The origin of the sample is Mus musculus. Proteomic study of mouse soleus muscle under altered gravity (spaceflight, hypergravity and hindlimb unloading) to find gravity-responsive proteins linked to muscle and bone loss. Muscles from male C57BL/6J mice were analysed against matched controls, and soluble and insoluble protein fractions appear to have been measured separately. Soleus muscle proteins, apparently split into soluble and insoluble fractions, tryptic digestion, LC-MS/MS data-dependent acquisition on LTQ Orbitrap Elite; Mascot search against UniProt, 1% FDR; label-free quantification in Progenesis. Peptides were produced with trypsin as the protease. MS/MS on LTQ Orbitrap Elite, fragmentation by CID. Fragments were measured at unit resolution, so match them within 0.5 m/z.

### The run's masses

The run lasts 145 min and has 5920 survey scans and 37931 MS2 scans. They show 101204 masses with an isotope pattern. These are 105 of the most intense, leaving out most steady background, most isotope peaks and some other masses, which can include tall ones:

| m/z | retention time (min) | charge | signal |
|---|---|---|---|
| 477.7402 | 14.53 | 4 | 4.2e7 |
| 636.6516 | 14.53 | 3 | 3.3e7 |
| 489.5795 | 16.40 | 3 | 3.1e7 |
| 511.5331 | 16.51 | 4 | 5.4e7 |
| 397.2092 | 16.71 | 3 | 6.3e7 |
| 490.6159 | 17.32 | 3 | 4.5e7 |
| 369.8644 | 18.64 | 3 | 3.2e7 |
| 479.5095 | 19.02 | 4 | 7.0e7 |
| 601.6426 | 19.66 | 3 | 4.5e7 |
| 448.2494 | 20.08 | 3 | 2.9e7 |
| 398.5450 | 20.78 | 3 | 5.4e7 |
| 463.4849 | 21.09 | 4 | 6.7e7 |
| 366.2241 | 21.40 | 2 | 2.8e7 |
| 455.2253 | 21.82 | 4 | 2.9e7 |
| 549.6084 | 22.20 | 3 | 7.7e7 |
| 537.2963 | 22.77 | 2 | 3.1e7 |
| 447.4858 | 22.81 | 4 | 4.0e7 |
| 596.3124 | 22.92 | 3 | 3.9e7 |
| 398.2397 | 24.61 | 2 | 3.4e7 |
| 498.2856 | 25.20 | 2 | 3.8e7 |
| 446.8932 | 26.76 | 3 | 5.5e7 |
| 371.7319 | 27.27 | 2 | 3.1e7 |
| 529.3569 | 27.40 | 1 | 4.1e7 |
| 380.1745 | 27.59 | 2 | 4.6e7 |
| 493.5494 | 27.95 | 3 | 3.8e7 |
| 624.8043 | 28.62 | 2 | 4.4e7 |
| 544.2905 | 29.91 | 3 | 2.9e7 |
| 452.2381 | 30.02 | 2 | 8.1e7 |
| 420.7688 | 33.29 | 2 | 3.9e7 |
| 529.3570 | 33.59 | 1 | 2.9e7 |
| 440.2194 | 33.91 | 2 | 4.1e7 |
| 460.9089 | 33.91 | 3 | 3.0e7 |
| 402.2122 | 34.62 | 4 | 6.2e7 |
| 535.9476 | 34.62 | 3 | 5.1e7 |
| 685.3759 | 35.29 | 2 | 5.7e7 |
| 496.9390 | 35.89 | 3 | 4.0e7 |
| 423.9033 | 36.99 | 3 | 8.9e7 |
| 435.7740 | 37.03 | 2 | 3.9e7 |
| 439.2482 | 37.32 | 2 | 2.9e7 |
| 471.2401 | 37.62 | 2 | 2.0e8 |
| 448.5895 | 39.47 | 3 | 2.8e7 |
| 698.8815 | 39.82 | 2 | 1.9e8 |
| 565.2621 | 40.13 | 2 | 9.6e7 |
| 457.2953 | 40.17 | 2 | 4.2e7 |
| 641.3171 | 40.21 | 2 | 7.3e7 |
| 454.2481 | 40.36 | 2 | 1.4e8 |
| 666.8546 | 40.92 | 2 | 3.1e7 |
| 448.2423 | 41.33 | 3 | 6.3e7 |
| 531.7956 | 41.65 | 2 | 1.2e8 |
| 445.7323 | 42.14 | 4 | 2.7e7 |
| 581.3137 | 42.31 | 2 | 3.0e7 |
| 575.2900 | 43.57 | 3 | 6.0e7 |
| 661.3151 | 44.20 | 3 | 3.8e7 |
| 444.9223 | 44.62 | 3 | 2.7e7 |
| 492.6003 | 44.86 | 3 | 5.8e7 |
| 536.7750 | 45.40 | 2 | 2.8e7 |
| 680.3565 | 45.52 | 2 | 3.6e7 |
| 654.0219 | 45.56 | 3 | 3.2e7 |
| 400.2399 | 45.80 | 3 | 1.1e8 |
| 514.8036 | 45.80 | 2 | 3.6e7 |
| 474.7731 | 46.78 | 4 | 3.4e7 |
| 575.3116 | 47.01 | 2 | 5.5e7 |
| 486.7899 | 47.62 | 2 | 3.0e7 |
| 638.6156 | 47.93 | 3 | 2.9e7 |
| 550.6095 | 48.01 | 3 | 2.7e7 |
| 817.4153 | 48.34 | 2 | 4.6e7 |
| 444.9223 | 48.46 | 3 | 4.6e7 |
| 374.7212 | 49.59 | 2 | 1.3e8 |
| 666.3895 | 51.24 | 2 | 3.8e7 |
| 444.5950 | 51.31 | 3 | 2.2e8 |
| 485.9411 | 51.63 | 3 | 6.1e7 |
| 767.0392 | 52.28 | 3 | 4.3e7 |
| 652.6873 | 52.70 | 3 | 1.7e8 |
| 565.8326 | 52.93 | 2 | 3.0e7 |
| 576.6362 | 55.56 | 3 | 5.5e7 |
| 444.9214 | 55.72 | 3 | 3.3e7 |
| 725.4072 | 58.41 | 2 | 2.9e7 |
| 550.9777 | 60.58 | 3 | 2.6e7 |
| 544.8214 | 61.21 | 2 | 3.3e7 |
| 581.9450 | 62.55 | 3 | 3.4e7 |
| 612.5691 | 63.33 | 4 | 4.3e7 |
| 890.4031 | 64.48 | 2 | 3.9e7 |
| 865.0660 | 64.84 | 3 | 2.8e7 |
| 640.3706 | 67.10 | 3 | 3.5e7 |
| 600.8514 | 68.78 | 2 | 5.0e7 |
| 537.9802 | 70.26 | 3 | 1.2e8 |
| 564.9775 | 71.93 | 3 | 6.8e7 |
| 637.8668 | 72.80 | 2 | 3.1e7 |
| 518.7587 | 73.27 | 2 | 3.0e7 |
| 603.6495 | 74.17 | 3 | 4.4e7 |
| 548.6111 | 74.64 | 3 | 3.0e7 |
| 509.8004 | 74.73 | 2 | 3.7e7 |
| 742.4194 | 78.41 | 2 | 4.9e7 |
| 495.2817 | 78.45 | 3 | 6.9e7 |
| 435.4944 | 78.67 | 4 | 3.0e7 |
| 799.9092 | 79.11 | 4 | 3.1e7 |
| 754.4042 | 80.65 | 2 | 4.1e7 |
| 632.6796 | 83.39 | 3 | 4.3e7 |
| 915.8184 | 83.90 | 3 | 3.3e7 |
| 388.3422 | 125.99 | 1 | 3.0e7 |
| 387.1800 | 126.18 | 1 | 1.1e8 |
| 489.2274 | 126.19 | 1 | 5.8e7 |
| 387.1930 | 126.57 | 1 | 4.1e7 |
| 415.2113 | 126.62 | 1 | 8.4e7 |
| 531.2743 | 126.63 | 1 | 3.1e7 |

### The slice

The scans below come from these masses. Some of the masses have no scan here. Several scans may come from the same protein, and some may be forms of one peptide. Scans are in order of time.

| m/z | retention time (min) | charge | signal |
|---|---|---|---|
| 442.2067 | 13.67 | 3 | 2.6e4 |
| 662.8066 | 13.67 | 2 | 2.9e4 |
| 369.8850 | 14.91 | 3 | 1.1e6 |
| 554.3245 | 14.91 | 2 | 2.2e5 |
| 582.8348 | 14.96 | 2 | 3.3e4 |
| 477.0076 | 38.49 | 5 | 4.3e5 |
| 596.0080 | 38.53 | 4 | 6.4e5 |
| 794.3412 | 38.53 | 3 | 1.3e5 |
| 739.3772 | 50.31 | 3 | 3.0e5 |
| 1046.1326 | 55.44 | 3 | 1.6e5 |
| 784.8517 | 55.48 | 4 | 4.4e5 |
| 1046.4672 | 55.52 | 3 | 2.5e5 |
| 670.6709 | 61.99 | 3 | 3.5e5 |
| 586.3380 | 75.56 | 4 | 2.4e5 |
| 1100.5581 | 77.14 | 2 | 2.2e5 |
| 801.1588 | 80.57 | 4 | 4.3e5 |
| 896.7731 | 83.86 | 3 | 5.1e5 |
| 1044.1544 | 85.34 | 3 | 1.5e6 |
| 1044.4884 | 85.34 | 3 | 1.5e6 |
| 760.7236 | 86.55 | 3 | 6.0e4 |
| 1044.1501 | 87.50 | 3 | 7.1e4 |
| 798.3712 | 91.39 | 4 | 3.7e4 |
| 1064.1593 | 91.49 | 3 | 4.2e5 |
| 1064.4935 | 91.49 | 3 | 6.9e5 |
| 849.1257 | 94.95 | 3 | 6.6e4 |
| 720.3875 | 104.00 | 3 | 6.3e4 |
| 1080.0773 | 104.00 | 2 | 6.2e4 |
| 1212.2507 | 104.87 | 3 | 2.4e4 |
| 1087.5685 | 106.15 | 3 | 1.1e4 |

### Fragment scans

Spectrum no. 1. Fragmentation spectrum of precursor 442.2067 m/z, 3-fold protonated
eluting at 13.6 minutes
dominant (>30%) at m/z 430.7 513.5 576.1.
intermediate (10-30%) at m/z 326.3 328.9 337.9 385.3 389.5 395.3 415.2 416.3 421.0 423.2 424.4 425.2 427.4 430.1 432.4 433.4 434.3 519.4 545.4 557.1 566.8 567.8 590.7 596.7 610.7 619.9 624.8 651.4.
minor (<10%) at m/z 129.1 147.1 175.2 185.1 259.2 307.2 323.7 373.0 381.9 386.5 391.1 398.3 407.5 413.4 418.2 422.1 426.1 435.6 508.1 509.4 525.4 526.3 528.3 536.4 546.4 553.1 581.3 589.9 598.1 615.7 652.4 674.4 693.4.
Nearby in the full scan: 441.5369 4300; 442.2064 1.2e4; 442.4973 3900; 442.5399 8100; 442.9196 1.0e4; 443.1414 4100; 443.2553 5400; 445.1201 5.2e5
Hits:
1. SSKELEDM(ox)NQK, confident
From: Troponin I, fast skeletal muscle (Tnni2, P13412)
Explained peaks:
* 175.2 = b2
* 326.3 = y5(2+)
* 337.9 = b6(2+)
* 389.5 = y3
* 391.1 = y6(2+)
* 395.3 = b7(2+)
* 432.4 = b4
* 519.4 = y4-NH3
* 536.4 = y4
* 545.4 = b5
* 576.1 = y9(2+)
* 589.9 = b10(2+)
* 651.4 = y5
* 652.4 = y5 13C
* 674.4 = b6

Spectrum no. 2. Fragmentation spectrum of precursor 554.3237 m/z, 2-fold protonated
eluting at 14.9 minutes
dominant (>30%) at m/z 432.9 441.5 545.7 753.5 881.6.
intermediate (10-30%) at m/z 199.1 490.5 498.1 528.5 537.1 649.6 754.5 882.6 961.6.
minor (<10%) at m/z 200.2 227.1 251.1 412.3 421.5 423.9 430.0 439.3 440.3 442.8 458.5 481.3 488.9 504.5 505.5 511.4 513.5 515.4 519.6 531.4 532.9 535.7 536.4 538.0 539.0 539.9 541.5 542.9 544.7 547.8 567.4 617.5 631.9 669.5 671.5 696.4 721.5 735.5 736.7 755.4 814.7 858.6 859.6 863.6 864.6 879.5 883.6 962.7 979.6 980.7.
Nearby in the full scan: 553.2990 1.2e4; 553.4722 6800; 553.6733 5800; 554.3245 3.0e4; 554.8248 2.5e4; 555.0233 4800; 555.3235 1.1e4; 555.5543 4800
Hits:
1. LIKGEKYEK, confident
From: Succinyl-CoA:3-ketoacid coenzyme A transferase 1, mitochondrial (Oxct1, Q9D0K2)
Explained peaks:
* 412.3 = b4
* 439.3 = y3
* 440.3 = y3 13C
* 441.5 = y7(2+)
* 498.1 = y8(2+)
* 541.5 = b5
* 545.7 = precursor-H2O(2+)
* 567.4 = y4
* 669.5 = b6
* 696.4 = y5
* 735.5 = y6-H2O
* 753.5 = y6
* 754.5 = y6 13C
* 863.6 = y7-H2O
* 881.6 = y7
* 882.6 = y7 13C
* 961.6 = b8
* 962.7 = b8 13C

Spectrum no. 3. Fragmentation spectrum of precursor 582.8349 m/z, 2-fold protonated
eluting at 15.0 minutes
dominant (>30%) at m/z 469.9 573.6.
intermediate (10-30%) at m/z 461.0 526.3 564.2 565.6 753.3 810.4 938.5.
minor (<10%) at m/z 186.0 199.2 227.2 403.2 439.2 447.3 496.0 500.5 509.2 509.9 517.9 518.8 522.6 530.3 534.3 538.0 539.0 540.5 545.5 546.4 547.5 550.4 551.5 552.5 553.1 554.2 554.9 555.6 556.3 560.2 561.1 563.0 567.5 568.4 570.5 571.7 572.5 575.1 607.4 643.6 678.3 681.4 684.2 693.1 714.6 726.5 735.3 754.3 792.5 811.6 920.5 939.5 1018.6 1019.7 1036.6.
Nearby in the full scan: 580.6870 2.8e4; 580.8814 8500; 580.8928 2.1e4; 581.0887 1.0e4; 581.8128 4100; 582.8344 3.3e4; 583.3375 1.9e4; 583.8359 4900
Hits:
1. LIKGE(cam)KYEK, possible
2. LIK(cam)GEKYEK, unlikely
3. LIKGEK(cam)YEK, unlikely
Same sequence; the site is what is uncertain.
From: Succinyl-CoA:3-ketoacid coenzyme A transferase 1, mitochondrial (Oxct1, Q9D0K2), if the peptide is right
Explained peaks for the first candidate:
* 199.2 = a2
* 227.2 = b2
* 439.2 = y3
* 461.0 = y7-H2O(2+)
* 469.9 = y7(2+)
* 526.3 = y8(2+)
* 567.5 = y4
* 573.6 = precursor-H2O(2+)
* 726.5 = b6
* 735.3 = y5-H2O
* 753.3 = y5
* 754.3 = y5 13C
* 792.5 = y6-H2O
* 810.4 = y6
* 920.5 = y7-H2O
* 938.5 = y7
* 939.5 = y7 13C
* 1018.6 = b8
* 1019.7 = b8 13C

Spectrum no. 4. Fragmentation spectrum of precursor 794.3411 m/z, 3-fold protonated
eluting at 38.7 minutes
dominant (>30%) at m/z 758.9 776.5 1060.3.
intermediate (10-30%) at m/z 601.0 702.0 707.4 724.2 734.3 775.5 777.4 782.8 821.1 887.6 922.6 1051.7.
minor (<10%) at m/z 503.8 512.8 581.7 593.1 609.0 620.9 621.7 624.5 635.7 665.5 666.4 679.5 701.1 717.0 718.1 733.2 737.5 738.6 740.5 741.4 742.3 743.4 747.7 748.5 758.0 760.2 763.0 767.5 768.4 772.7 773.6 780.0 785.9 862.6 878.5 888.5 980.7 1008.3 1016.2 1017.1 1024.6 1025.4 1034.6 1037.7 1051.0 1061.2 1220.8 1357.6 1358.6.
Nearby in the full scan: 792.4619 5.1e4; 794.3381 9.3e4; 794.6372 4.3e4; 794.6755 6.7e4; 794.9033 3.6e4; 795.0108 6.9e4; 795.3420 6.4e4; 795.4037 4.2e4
Hits:
1. YVSFEDRHWHHSC(cam)FSC(cam)AR, probable
From: Four and a half LIM domains protein 3 (Fhl3, Q9R059)
Explained peaks:
* 512.8 = y8(2+)
* 665.5 = y10-H2O(2+)
* 679.5 = b10(2+)
* 782.8 = b12-NH3(2+) or b12-H2O(2+)
* 821.1 = y12(2+)
* 878.5 = y13(2+)
* 887.6 = y7
* 888.5 = y7 13C
* 1034.6 = b8
* 1060.3 = y16(2+)
* 1357.6 = b10

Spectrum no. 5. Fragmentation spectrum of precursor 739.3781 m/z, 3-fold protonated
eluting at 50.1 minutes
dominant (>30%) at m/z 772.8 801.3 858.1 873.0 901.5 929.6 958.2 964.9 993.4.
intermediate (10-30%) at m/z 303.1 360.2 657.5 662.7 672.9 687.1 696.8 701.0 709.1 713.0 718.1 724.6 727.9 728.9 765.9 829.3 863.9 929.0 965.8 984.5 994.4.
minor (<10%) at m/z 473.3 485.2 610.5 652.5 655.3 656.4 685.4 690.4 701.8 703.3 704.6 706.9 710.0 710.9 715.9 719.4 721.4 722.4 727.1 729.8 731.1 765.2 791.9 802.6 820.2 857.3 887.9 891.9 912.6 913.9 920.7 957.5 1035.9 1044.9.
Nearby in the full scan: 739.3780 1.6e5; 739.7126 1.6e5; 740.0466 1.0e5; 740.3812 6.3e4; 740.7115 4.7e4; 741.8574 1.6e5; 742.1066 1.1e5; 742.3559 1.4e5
Hits:
1. AC(cam)ALSIAESC(cam)RPGDK(cam)VPSIK, possible
2. AC(cam)ALSIAESC(cam)RPGDKVPSIK(cam), unlikely
Same sequence; the site is what is uncertain.
From: Succinate dehydrogenase [ubiquinone] flavoprotein subunit, mitochondrial (Sdha, Q8K2B3), if the peptide is right
Explained peaks for the first candidate:
* 303.1 = b3
* 485.2 = b5-H2O
* 610.5 = b11(2+)
* 657.5 = y11(2+)
* 662.7 = y18(3+)
* 701.0 = y12(2+)
* 765.9 = y13(2+)
* 801.3 = y14(2+)
* 901.5 = y16(2+)
* 957.5 = y17(2+)
* 993.4 = y18(2+)

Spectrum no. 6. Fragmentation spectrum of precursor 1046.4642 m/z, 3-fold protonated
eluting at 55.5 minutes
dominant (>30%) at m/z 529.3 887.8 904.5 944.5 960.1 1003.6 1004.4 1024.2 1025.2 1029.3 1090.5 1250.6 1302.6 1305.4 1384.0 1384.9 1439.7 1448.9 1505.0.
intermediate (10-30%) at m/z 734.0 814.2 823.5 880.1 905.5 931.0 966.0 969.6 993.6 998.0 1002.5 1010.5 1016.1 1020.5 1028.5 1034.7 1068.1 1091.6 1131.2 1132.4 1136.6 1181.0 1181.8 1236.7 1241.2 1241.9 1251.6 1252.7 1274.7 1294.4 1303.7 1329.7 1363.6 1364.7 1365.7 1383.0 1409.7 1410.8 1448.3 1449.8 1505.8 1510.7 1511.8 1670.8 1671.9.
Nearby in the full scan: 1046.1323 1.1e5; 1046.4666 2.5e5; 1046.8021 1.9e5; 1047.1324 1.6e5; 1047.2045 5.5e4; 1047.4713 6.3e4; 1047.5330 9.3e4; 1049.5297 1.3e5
Hits:
1. KLEYGGQ(deam)TWHEHC(cam)FLC(cam)SGC(cam)EQPLGSR, likely
From: Four and a half LIM domains protein 3 (Fhl3, Q9R059), if the peptide is right
Explained peaks:
* 529.3 = y5
* 887.8 = b14(2+)
* 904.5 = y15(2+)
* 944.5 = b15(2+)
* 1003.6 = y9
* 1024.2 = b16(2+)
* 1068.1 = b17(2+)
* 1090.5 = y10
* 1091.6 = y10 13C
* 1181.0 = y19(2+)
* 1241.2 = b20(2+)
* 1250.6 = y11
* 1251.6 = y11 13C
* 1302.6 = y22(2+)
* 1305.4 = b21(2+)
* 1363.6 = y12
* 1364.7 = y12 13C
* 1384.0 = y23(2+)
* 1448.9 = y24(2+)
* 1505.0 = y25(2+)
* 1510.7 = y13
* 1511.8 = y13 13C
* 1670.8 = y14
* 1671.9 = y14 13C

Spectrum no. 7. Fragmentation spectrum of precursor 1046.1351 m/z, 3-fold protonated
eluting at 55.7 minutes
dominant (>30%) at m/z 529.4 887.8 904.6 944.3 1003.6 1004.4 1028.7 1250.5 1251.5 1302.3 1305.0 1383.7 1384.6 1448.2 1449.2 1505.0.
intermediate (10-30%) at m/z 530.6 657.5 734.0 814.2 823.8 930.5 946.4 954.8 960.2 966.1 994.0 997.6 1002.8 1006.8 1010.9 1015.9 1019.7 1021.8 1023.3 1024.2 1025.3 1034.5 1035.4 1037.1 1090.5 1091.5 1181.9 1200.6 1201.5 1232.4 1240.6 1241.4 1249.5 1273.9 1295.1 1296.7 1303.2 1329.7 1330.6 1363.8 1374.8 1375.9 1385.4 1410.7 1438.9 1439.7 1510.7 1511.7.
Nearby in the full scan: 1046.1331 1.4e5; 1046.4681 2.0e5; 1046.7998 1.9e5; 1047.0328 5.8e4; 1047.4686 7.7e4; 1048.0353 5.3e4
Hits:
1. KLEYGGQTWHEHC(cam)FLC(cam)SGC(cam)EQPLGSR, confident
From: Four and a half LIM domains protein 3 (Fhl3, Q9R059)
Explained peaks:
* 529.4 = y5
* 657.5 = y6
* 734.0 = b12(2+)
* 814.2 = b13(2+)
* 887.8 = b14(2+)
* 904.6 = y15(2+)
* 944.3 = b15(2+)
* 946.4 = y8
* 966.1 = y24(3+)
* 1003.6 = y9
* 1024.2 = b16(2+)
* 1090.5 = y10
* 1200.6 = b10
* 1240.6 = b20(2+)
* 1250.5 = y11
* 1251.5 = y11 13C
* 1273.9 = y21(2+)
* 1302.3 = y22(2+)
* 1305.0 = b21(2+)
* 1329.7 = b11
* 1330.6 = b11 13C
* 1363.8 = y12
* 1383.7 = y23(2+)
* 1448.2 = y24(2+)
* 1505.0 = y25(2+)
* 1510.7 = y13
* 1511.7 = y13 13C

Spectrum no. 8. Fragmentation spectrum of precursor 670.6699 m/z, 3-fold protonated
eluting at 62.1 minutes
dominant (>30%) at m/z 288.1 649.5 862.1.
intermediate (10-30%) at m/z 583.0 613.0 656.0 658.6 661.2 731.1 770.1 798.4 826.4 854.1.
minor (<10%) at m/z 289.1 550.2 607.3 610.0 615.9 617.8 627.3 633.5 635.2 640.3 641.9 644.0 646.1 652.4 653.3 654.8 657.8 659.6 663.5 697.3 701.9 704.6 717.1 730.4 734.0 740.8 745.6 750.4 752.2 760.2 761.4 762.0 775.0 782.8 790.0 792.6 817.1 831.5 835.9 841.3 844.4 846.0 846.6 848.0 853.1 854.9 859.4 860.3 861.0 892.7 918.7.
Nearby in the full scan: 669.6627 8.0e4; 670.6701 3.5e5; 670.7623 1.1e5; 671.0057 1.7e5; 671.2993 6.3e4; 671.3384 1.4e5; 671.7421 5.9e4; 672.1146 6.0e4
Hits:
1. (cam)-SSKELEDMNQKLFDLR, unlikely
2. SSK(cam)ELEDMNQKLFDLR, unlikely
3. SSKE(cam)LEDMNQKLFDLR, unlikely
Same sequence; the site is what is uncertain.
From: Troponin I, fast skeletal muscle (Tnni2, P13412), if the peptide is right
Explained peaks for the first candidate:
* 288.1 = y2
* 550.2 = y4
* 583.0 = y9(2+)
* 613.0 = b15(3+)
* 731.1 = b12(2+) or b6
* 826.4 = y13(2+)
* 862.1 = b14(2+)

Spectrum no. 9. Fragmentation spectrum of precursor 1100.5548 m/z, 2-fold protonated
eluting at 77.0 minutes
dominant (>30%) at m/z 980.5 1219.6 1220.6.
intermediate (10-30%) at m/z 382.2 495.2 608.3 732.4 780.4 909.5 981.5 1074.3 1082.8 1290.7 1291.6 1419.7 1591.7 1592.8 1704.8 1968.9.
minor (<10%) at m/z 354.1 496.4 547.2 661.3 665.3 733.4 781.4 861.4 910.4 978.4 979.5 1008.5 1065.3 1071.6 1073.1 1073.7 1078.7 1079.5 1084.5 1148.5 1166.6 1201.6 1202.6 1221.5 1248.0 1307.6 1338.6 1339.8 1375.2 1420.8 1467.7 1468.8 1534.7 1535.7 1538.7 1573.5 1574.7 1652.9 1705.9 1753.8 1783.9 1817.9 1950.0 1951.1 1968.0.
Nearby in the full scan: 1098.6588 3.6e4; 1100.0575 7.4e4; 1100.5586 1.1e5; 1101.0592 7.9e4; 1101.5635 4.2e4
Hits: unassigned

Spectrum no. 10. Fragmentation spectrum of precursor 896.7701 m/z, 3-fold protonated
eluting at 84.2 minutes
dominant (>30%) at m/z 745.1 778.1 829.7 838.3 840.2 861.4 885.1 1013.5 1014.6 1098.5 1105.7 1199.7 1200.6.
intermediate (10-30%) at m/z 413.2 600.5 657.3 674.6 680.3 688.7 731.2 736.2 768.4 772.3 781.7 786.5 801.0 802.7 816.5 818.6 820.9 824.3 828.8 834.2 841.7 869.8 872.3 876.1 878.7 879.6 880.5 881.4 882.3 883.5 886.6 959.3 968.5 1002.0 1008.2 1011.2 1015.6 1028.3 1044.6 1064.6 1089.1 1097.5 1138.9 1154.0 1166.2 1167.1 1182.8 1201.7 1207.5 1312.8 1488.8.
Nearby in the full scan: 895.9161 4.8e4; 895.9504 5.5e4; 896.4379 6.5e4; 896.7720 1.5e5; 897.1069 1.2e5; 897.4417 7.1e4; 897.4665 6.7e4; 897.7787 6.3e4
Hits:
1. GIWHNYDKTFLIWINEEDHTR at M+1, likely
From: Creatine kinase S-type, mitochondrial (Ckmt2, Q6P8J7), if the peptide is right
Explained peaks:
* 413.2 = y3
* 600.5 = y9(2+)
* 657.3 = y5
* 688.7 = b11(2+)
* 745.1 = b12(2+)
* 768.4 = y6-H2O
* 778.1 = y18(3+) or y12-H2O(2+)
* 786.5 = y6
* 838.3 = b13(2+)
* 959.3 = y15(2+)
* 1013.5 = y8
* 1097.5 = b9-H2O or y17(2+)
* 1166.2 = y18(2+)
* 1199.7 = y9
* 1200.6 = y9 13C
* 1312.8 = y10
* 1488.8 = b12

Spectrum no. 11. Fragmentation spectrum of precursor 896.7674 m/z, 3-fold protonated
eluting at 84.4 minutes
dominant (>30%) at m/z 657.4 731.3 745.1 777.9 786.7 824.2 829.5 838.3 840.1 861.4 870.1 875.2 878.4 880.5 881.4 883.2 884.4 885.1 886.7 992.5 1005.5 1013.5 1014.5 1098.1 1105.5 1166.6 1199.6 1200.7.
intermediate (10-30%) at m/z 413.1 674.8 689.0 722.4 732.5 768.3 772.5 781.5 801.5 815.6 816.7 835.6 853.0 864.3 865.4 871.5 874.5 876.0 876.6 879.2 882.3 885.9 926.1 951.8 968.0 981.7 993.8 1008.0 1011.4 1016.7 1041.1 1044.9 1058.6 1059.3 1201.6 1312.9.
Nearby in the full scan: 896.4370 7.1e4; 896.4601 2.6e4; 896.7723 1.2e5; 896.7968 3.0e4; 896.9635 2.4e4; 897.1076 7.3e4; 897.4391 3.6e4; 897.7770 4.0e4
Hits:
1. GIWHN(deam)YDKTFLIWINEEDHTR, possible
2. GIWHNYDKTFLIWIN(deam)EEDHTR, unlikely
Same sequence; the site is what is uncertain.
From: Creatine kinase S-type, mitochondrial (Ckmt2, Q6P8J7), if the peptide is right
Explained peaks for the first candidate:
* 413.1 = y3
* 657.4 = y5
* 689.0 = b11(2+)
* 732.5 = y17(3+)
* 768.3 = y6-H2O
* 772.5 = b6
* 786.7 = y12(2+) or y6
* 838.3 = b13(2+)
* 1013.5 = y8
* 1014.5 = y8 13C
* 1016.7 = b16(2+)
* 1098.1 = y17(2+)
* 1166.6 = y18(2+)
* 1199.6 = y9
* 1200.7 = y9 13C

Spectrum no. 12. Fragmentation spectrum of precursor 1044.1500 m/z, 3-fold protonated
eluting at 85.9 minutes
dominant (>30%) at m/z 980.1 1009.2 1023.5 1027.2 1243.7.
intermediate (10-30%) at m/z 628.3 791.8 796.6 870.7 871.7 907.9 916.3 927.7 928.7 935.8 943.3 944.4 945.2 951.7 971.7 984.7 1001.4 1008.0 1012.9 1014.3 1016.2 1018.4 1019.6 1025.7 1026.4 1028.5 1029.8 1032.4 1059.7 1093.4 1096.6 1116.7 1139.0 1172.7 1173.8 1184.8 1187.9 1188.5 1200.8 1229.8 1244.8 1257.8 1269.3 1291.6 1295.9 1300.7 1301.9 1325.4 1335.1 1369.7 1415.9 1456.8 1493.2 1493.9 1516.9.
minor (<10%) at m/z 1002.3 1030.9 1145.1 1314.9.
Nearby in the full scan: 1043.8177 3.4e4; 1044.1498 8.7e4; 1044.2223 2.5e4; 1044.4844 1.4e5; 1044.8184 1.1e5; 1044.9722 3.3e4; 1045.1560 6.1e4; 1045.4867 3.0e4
Hits: unidentified

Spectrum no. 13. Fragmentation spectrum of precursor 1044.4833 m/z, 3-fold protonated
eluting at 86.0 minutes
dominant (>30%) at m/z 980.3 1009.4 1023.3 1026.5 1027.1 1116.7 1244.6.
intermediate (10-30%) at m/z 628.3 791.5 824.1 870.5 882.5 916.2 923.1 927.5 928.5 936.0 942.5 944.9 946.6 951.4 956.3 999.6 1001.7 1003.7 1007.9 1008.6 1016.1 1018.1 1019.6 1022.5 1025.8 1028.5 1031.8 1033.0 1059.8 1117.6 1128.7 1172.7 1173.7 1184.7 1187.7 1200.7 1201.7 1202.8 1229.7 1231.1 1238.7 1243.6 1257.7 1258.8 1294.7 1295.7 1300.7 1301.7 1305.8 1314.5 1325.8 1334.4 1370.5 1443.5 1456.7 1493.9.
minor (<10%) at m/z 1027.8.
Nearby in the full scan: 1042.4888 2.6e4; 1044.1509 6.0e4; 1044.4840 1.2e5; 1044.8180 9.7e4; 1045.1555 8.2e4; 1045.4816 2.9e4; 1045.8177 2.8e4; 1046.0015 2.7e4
Hits: none found

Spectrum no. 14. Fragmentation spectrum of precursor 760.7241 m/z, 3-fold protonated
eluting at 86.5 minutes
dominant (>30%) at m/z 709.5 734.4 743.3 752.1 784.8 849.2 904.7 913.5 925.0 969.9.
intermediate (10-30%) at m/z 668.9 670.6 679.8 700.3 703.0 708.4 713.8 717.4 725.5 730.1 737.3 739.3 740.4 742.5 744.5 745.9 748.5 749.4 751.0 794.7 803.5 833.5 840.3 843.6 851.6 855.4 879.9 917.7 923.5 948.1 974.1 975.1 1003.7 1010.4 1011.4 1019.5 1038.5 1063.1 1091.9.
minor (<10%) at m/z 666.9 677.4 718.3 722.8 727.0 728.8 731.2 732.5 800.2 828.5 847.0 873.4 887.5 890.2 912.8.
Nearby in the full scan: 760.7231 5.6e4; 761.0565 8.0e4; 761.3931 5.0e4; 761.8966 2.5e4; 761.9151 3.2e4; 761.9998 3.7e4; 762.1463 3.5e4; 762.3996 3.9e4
Hits:
1. VGSVLQEGC(cam)EK(cam)ISQLYGDLK, possible
2. VGSVLQEGC(cam)E(cam)KISQLYGDLK, unlikely
Same sequence; the site is what is uncertain.
From: Succinate dehydrogenase [ubiquinone] flavoprotein subunit, mitochondrial (Sdha, Q8K2B3), if the peptide is right
Explained peaks for the first candidate:
* 708.4 = y6
* 784.8 = y13(2+)
* 843.6 = b15(2+)
* 849.2 = y14(2+)
* 923.5 = y8
* 925.0 = b16(2+)
* 969.9 = y16(2+)

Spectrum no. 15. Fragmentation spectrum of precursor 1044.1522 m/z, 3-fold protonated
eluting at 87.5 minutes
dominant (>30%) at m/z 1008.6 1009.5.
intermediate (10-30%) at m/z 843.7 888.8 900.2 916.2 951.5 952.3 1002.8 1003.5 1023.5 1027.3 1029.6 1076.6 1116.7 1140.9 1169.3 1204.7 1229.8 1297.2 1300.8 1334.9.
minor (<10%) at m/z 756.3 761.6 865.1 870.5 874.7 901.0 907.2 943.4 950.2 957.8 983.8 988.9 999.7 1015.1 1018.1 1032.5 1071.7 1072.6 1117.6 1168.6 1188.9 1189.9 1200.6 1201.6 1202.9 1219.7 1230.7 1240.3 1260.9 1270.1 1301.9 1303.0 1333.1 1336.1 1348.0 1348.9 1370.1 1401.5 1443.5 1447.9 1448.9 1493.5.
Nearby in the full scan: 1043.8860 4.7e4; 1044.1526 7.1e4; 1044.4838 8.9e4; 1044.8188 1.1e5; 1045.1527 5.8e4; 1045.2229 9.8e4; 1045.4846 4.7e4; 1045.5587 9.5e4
Hits:
1. (cam)-MKEEEVEALLAGQEDSNGC(cam)INYEAFVK, unlikely
2. MK(cam)EEEVEALLAGQEDSNGC(cam)INYEAFVK, unlikely
Same sequence; the site is what is uncertain.
From: Myosin light chain 1/3, skeletal muscle isoform (Myl1, P05977), if the peptide is right
Explained peaks for the first candidate:
* 870.5 = y7
* 900.2 = b16-H2O(2+)
* 916.2 = y16(2+)
* 951.5 = y17(2+)
* 1003.5 = b8
* 1116.7 = b9
* 1117.6 = b9 13C
* 1229.8 = b10
* 1230.7 = b10 13C
* 1300.8 = b11
* 1301.9 = b11 13C

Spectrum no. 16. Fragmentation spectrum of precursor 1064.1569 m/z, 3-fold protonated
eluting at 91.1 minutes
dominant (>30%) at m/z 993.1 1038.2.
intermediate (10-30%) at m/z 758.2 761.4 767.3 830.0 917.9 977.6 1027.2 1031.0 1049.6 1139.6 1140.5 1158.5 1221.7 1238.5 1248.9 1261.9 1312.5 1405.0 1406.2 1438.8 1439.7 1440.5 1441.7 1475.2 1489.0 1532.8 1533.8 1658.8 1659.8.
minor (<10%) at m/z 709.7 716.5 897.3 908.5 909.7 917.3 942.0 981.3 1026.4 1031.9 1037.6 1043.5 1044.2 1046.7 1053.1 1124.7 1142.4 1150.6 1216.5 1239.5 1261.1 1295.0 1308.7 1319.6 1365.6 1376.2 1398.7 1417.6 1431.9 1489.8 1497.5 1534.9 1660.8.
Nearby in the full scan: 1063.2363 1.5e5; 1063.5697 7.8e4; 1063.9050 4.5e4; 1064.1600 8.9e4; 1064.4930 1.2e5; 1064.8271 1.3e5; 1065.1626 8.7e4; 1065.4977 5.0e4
Hits:
1. TPLAGQQFTSRDDDPYC(cam)VAC(cam)FGELFAPK, confident
From: Four and a half LIM domains protein 3 (Fhl3, Q9R059)
Explained peaks:
* 709.7 = b13(2+)
* 761.4 = y7
* 767.3 = b14(2+)
* 830.0 = y14(2+)
* 897.3 = b16(2+)
* 908.5 = y8
* 917.9 = y23(3+)
* 1026.4 = b18(2+)
* 1053.1 = b19-H2O(2+)
* 1139.6 = y10
* 1140.5 = y10 13C
* 1142.4 = b20(2+)
* 1221.7 = y11-NH3
* 1238.5 = y11
* 1239.5 = y11 13C
* 1308.7 = b23(2+)
* 1312.5 = y22(2+)
* 1376.2 = y23(2+)
* 1398.7 = y12
* 1405.0 = y24(2+)
* 1417.6 = b13
* 1438.8 = b25(2+)
* 1440.5 = y25(2+)
* 1532.8 = b14
* 1533.8 = b14 13C
* 1658.8 = y14
* 1659.8 = y14 13C

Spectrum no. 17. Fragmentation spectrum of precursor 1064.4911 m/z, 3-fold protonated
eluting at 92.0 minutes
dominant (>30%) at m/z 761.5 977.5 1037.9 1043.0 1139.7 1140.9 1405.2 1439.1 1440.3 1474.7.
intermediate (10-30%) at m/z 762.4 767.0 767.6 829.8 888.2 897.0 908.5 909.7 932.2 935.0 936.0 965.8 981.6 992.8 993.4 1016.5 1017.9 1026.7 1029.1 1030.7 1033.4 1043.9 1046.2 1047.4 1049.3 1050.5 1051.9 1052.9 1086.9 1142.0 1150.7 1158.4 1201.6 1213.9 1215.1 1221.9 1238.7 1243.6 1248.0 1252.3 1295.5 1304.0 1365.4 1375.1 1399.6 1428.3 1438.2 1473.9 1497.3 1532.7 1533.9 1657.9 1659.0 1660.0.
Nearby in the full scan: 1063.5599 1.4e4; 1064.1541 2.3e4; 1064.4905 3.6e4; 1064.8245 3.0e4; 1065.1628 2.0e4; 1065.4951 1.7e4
Hits:
1. TPLAGQ(deam)QFTSRDDDPYC(cam)VAC(cam)FGELFAPK, possible
2. TPLAGQQ(deam)FTSRDDDPYC(cam)VAC(cam)FGELFAPK, unlikely
3. TPLAGQQFTSRDDDPYC(cam)VAC(cam)FGELFAPK at M+1, unlikely
From: Four and a half LIM domains protein 3 (Fhl3, Q9R059)
Explained peaks for the first candidate:
* 761.5 = y7
* 762.4 = y7 13C
* 767.6 = b14(2+)
* 908.5 = y8
* 909.7 = y8 13C
* 977.5 = b17(2+)
* 1139.7 = y10
* 1238.7 = y11
* 1405.2 = y24(2+)
* 1439.1 = b25(2+)
* 1474.7 = b26(2+)
* 1497.3 = y26(2+)
* 1659.0 = y14
* 1660.0 = y14 13C

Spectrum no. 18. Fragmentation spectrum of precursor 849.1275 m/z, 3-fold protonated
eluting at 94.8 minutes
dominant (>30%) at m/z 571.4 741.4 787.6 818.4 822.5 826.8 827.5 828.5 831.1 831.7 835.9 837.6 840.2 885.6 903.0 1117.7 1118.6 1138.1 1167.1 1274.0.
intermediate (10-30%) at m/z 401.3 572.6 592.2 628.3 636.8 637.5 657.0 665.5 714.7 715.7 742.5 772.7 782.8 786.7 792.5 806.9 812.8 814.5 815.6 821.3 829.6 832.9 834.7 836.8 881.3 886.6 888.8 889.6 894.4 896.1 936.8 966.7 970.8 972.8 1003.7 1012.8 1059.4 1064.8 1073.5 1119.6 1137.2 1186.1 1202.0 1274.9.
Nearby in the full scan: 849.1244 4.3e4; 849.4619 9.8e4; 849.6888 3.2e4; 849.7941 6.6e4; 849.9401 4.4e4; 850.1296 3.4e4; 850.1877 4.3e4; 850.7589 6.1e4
Hits:
1. TGVKDLTAVSN(deam)NAGVDNFGLGLLLR, possible
2. TGVKDLTAVSNN(deam)AGVDNFGLGLLLR, possible
3. TGVKDLTAVSNNAGVDN(deam)FGLGLLLR, unlikely
Same sequence; the site is what is uncertain.
From: Succinyl-CoA:3-ketoacid coenzyme A transferase 1, mitochondrial (Oxct1, Q9D0K2)
Explained peaks for the first candidate:
* 401.3 = y3
* 571.4 = y5
* 636.8 = b13(2+)
* 637.5 = y12(2+)
* 665.5 = b14(2+)
* 741.4 = y7
* 742.5 = y7 13C
* 772.7 = b16(2+)
* 787.6 = y15(2+)
* 831.1 = y16(2+)
* 885.6 = b9
* 886.6 = b9 13C
* 888.8 = y8
* 889.6 = y8 13C
* 903.0 = b18(2+)
* 966.7 = y19(2+)
* 1073.5 = b22(2+)
* 1117.7 = y10
* 1118.6 = y10 13C
* 1186.1 = b24(2+)
* 1274.0 = y12
* 1274.9 = y12 13C

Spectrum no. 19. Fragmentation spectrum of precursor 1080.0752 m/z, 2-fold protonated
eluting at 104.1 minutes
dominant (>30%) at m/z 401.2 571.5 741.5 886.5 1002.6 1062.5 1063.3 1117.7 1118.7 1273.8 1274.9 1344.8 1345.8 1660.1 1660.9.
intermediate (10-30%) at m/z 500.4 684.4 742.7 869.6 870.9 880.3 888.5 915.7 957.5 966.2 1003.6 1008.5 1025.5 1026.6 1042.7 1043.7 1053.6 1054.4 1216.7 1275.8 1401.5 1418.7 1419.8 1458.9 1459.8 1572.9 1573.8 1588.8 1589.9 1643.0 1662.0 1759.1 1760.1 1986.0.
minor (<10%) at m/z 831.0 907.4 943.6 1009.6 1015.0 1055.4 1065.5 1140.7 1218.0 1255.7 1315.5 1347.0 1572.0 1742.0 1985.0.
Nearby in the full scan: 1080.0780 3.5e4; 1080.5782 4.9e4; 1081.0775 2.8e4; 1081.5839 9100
Hits:
1. DLTAVSNNAGVDNFGLGLLLR, confident
From: Succinyl-CoA:3-ketoacid coenzyme A transferase 1, mitochondrial (Oxct1, Q9D0K2)
Explained peaks:
* 401.2 = b4
* 500.4 = b5
* 571.5 = y5
* 684.4 = b7-NH3
* 741.5 = y7
* 869.6 = b9-NH3
* 880.3 = y17(2+)
* 886.5 = b9
* 888.5 = y8
* 915.7 = y18(2+)
* 943.6 = b10
* 966.2 = y19(2+)
* 1002.6 = y9
* 1003.6 = y9 13C
* 1025.5 = b11-NH3
* 1026.6 = b11-NH3 13C
* 1042.7 = b11
* 1043.7 = b11 13C
* 1117.7 = y10
* 1118.7 = y10 13C
* 1216.7 = y11
* 1255.7 = y12-H2O
* 1273.8 = y12
* 1274.9 = y12 13C
* 1344.8 = y13
* 1345.8 = y13 13C
* 1418.7 = b14
* 1419.8 = b14 13C
* 1458.9 = y14
* 1459.8 = y14 13C
* 1572.9 = y15
* 1573.8 = y15 13C
* 1588.8 = b16
* 1589.9 = b16 13C
* 1660.1 = y16
* 1660.9 = y16 13C
* 1742.0 = y17-NH3
* 1759.1 = y17
* 1760.1 = y17 13C
* 1985.0 = b20
* 1986.0 = b20 13C

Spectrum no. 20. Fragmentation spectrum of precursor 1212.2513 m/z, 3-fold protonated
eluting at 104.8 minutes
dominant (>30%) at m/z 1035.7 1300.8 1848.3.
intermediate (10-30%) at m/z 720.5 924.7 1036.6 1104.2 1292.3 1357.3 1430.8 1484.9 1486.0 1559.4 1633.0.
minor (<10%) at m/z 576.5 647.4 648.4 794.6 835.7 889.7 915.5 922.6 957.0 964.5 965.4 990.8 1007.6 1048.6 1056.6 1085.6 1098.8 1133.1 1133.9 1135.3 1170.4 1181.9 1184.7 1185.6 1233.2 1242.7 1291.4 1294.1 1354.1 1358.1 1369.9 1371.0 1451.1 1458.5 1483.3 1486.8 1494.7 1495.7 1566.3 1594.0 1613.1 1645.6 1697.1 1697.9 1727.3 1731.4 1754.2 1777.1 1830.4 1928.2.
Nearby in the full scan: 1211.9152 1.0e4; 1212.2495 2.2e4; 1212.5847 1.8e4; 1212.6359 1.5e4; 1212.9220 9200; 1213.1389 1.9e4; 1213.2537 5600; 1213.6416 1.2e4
Hits:
1. KIEFEQFLPMMQAISNN(deam)KDQGGYEDFVEGLR, unlikely
2. KIEFEQFLPMMQAISN(deam)NKDQGGYEDFVEGLR, unlikely
3. KIEFEQFLPMMQ(deam)AISNNKDQGGYEDFVEGLR, unlikely
4. KIEFEQFLPMMQAISNNKDQ(deam)GGYEDFVEGLR, unlikely
Same sequence; the site is what is uncertain.
From: Myosin light chain 1/3, skeletal muscle isoform (Myl1, P05977), if the peptide is right
Explained peaks for the first candidate:
* 647.4 = b5
* 720.5 = y6
* 835.7 = y7
* 922.6 = b7
* 964.5 = y8
* 965.4 = y8 13C
* 1035.7 = b8
* 1036.6 = b8 13C
* 1133.9 = b19(2+)
* 1184.7 = y10
* 1300.8 = y23(2+)
* 1357.3 = y24(2+)
* 1369.9 = y12
* 1371.0 = y12 13C
* 1430.8 = y25(2+)
* 1458.5 = b25(2+)
* 1484.9 = y13
* 1486.0 = y26-H2O(2+)
* 1494.7 = y26(2+)
* 1559.4 = y27(2+)
* 1594.0 = b13
* 1633.0 = y28(2+)
* 1754.2 = y30(2+)

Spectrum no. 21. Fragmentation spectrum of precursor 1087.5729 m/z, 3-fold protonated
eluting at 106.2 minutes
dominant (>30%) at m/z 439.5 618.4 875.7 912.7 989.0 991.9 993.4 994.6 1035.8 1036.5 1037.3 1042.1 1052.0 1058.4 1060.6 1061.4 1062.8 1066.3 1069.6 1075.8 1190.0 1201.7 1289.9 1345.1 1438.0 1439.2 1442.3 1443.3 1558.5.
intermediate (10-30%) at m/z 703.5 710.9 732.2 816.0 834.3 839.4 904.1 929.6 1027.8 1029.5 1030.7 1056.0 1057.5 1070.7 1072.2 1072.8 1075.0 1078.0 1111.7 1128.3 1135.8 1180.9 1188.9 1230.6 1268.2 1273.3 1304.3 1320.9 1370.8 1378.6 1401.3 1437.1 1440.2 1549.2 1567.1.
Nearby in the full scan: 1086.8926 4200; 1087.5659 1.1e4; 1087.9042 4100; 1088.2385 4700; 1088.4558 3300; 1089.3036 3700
Hits:
1. LRNPPVNSLSLEC(cam)LTEFTISLEKLENDK at M+1, confident
From: Enoyl-CoA delta isomerase 1, mitochondrial (Eci1, P42125)
Explained peaks:
* 618.4 = y5
* 834.3 = y14(2+)
* 839.4 = b15-H2O(2+)
* 875.7 = y7
* 912.7 = b16(2+)
* 1027.8 = b18-H2O(2+)
* 1075.8 = y9
* 1188.9 = y10
* 1289.9 = y11
* 1320.9 = b12
* 1378.6 = b24(2+)

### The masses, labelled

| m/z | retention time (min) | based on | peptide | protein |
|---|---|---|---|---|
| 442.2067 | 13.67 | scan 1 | SSKELEDM(ox)NQK | Tnni2 |
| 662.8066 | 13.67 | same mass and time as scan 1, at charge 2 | SSKELEDM(ox)NQK | Tnni2 |
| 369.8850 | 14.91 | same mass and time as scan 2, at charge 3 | LIKGEKYEK | Oxct1 |
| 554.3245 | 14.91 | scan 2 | LIKGEKYEK | Oxct1 |
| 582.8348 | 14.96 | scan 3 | LIKGE(cam)KYEK (only a guess) | Oxct1, if the peptide is right |
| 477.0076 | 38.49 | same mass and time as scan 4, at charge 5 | YVSFEDRHWHHSC(cam)FSC(cam)AR | Fhl3 |
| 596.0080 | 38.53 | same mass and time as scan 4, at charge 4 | YVSFEDRHWHHSC(cam)FSC(cam)AR | Fhl3 |
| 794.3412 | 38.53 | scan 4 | YVSFEDRHWHHSC(cam)FSC(cam)AR | Fhl3 |
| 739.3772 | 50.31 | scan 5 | AC(cam)ALSIAESC(cam)RPGDK(cam)VPSIK (only a guess) | Sdha, if the peptide is right |
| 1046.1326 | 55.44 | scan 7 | KLEYGGQTWHEHC(cam)FLC(cam)SGC(cam)EQPLGSR | Fhl3 |
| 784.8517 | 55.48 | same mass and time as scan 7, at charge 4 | KLEYGGQTWHEHC(cam)FLC(cam)SGC(cam)EQPLGSR | Fhl3 |
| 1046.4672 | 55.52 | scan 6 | KLEYGGQ(deam)TWHEHC(cam)FLC(cam)SGC(cam)EQPLGSR (uncertain) | Fhl3, if the peptide is right |
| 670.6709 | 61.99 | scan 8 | (cam)-SSKELEDMNQKLFDLR (only a guess) | Tnni2, if the peptide is right |
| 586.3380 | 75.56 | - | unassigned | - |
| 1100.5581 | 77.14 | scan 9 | unassigned | - |
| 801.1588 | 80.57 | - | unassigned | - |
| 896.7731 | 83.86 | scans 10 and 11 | GIWHNYDKTFLIWINEEDHTR at M+1 (uncertain) | Ckmt2, if the peptide is right |
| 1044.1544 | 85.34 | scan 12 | unassigned | - |
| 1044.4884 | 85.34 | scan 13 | unassigned | - |
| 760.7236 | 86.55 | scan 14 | VGSVLQEGC(cam)EK(cam)ISQLYGDLK (only a guess) | Sdha, if the peptide is right |
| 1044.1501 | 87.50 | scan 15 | (cam)-MKEEEVEALLAGQEDSNGC(cam)INYEAFVK (only a guess) | Myl1, if the peptide is right |
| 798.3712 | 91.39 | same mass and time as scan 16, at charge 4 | TPLAGQQFTSRDDDPYC(cam)VAC(cam)FGELFAPK | Fhl3 |
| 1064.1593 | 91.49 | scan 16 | TPLAGQQFTSRDDDPYC(cam)VAC(cam)FGELFAPK | Fhl3 |
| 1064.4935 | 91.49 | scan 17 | TPLAGQ(deam)QFTSRDDDPYC(cam)VAC(cam)FGELFAPK (modification uncertain) | Fhl3 |
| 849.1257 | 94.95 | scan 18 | TGVKDLTAVSN(deam)NAGVDNFGLGLLLR (site uncertain) | Oxct1 |
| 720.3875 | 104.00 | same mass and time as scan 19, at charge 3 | DLTAVSNNAGVDNFGLGLLLR | Oxct1 |
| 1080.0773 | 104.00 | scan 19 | DLTAVSNNAGVDNFGLGLLLR | Oxct1 |
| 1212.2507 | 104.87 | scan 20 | KIEFEQFLPMMQAISNN(deam)KDQGGYEDFVEGLR (only a guess) | Myl1, if the peptide is right |
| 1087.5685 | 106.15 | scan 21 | LRNPPVNSLSLEC(cam)LTEFTISLEKLENDK at M+1 | Eci1 |

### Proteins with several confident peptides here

- Scans 2, 18 and 19: 3 peptides of Succinyl-CoA:3-ketoacid coenzyme A transferase 1, mitochondrial (Oxct1, Q9D0K2). These scans cover residues 80-104 and 269-277 of its 520 residues. Scan 3 may belong here too.
- Scans 4, 7, 16 and 17: 3 peptides of Four and a half LIM domains protein 3 (Fhl3, Q9R059). These scans cover residues 114-139, 193-220 and 245-262 of its 289 residues. Scan 6 may belong here too.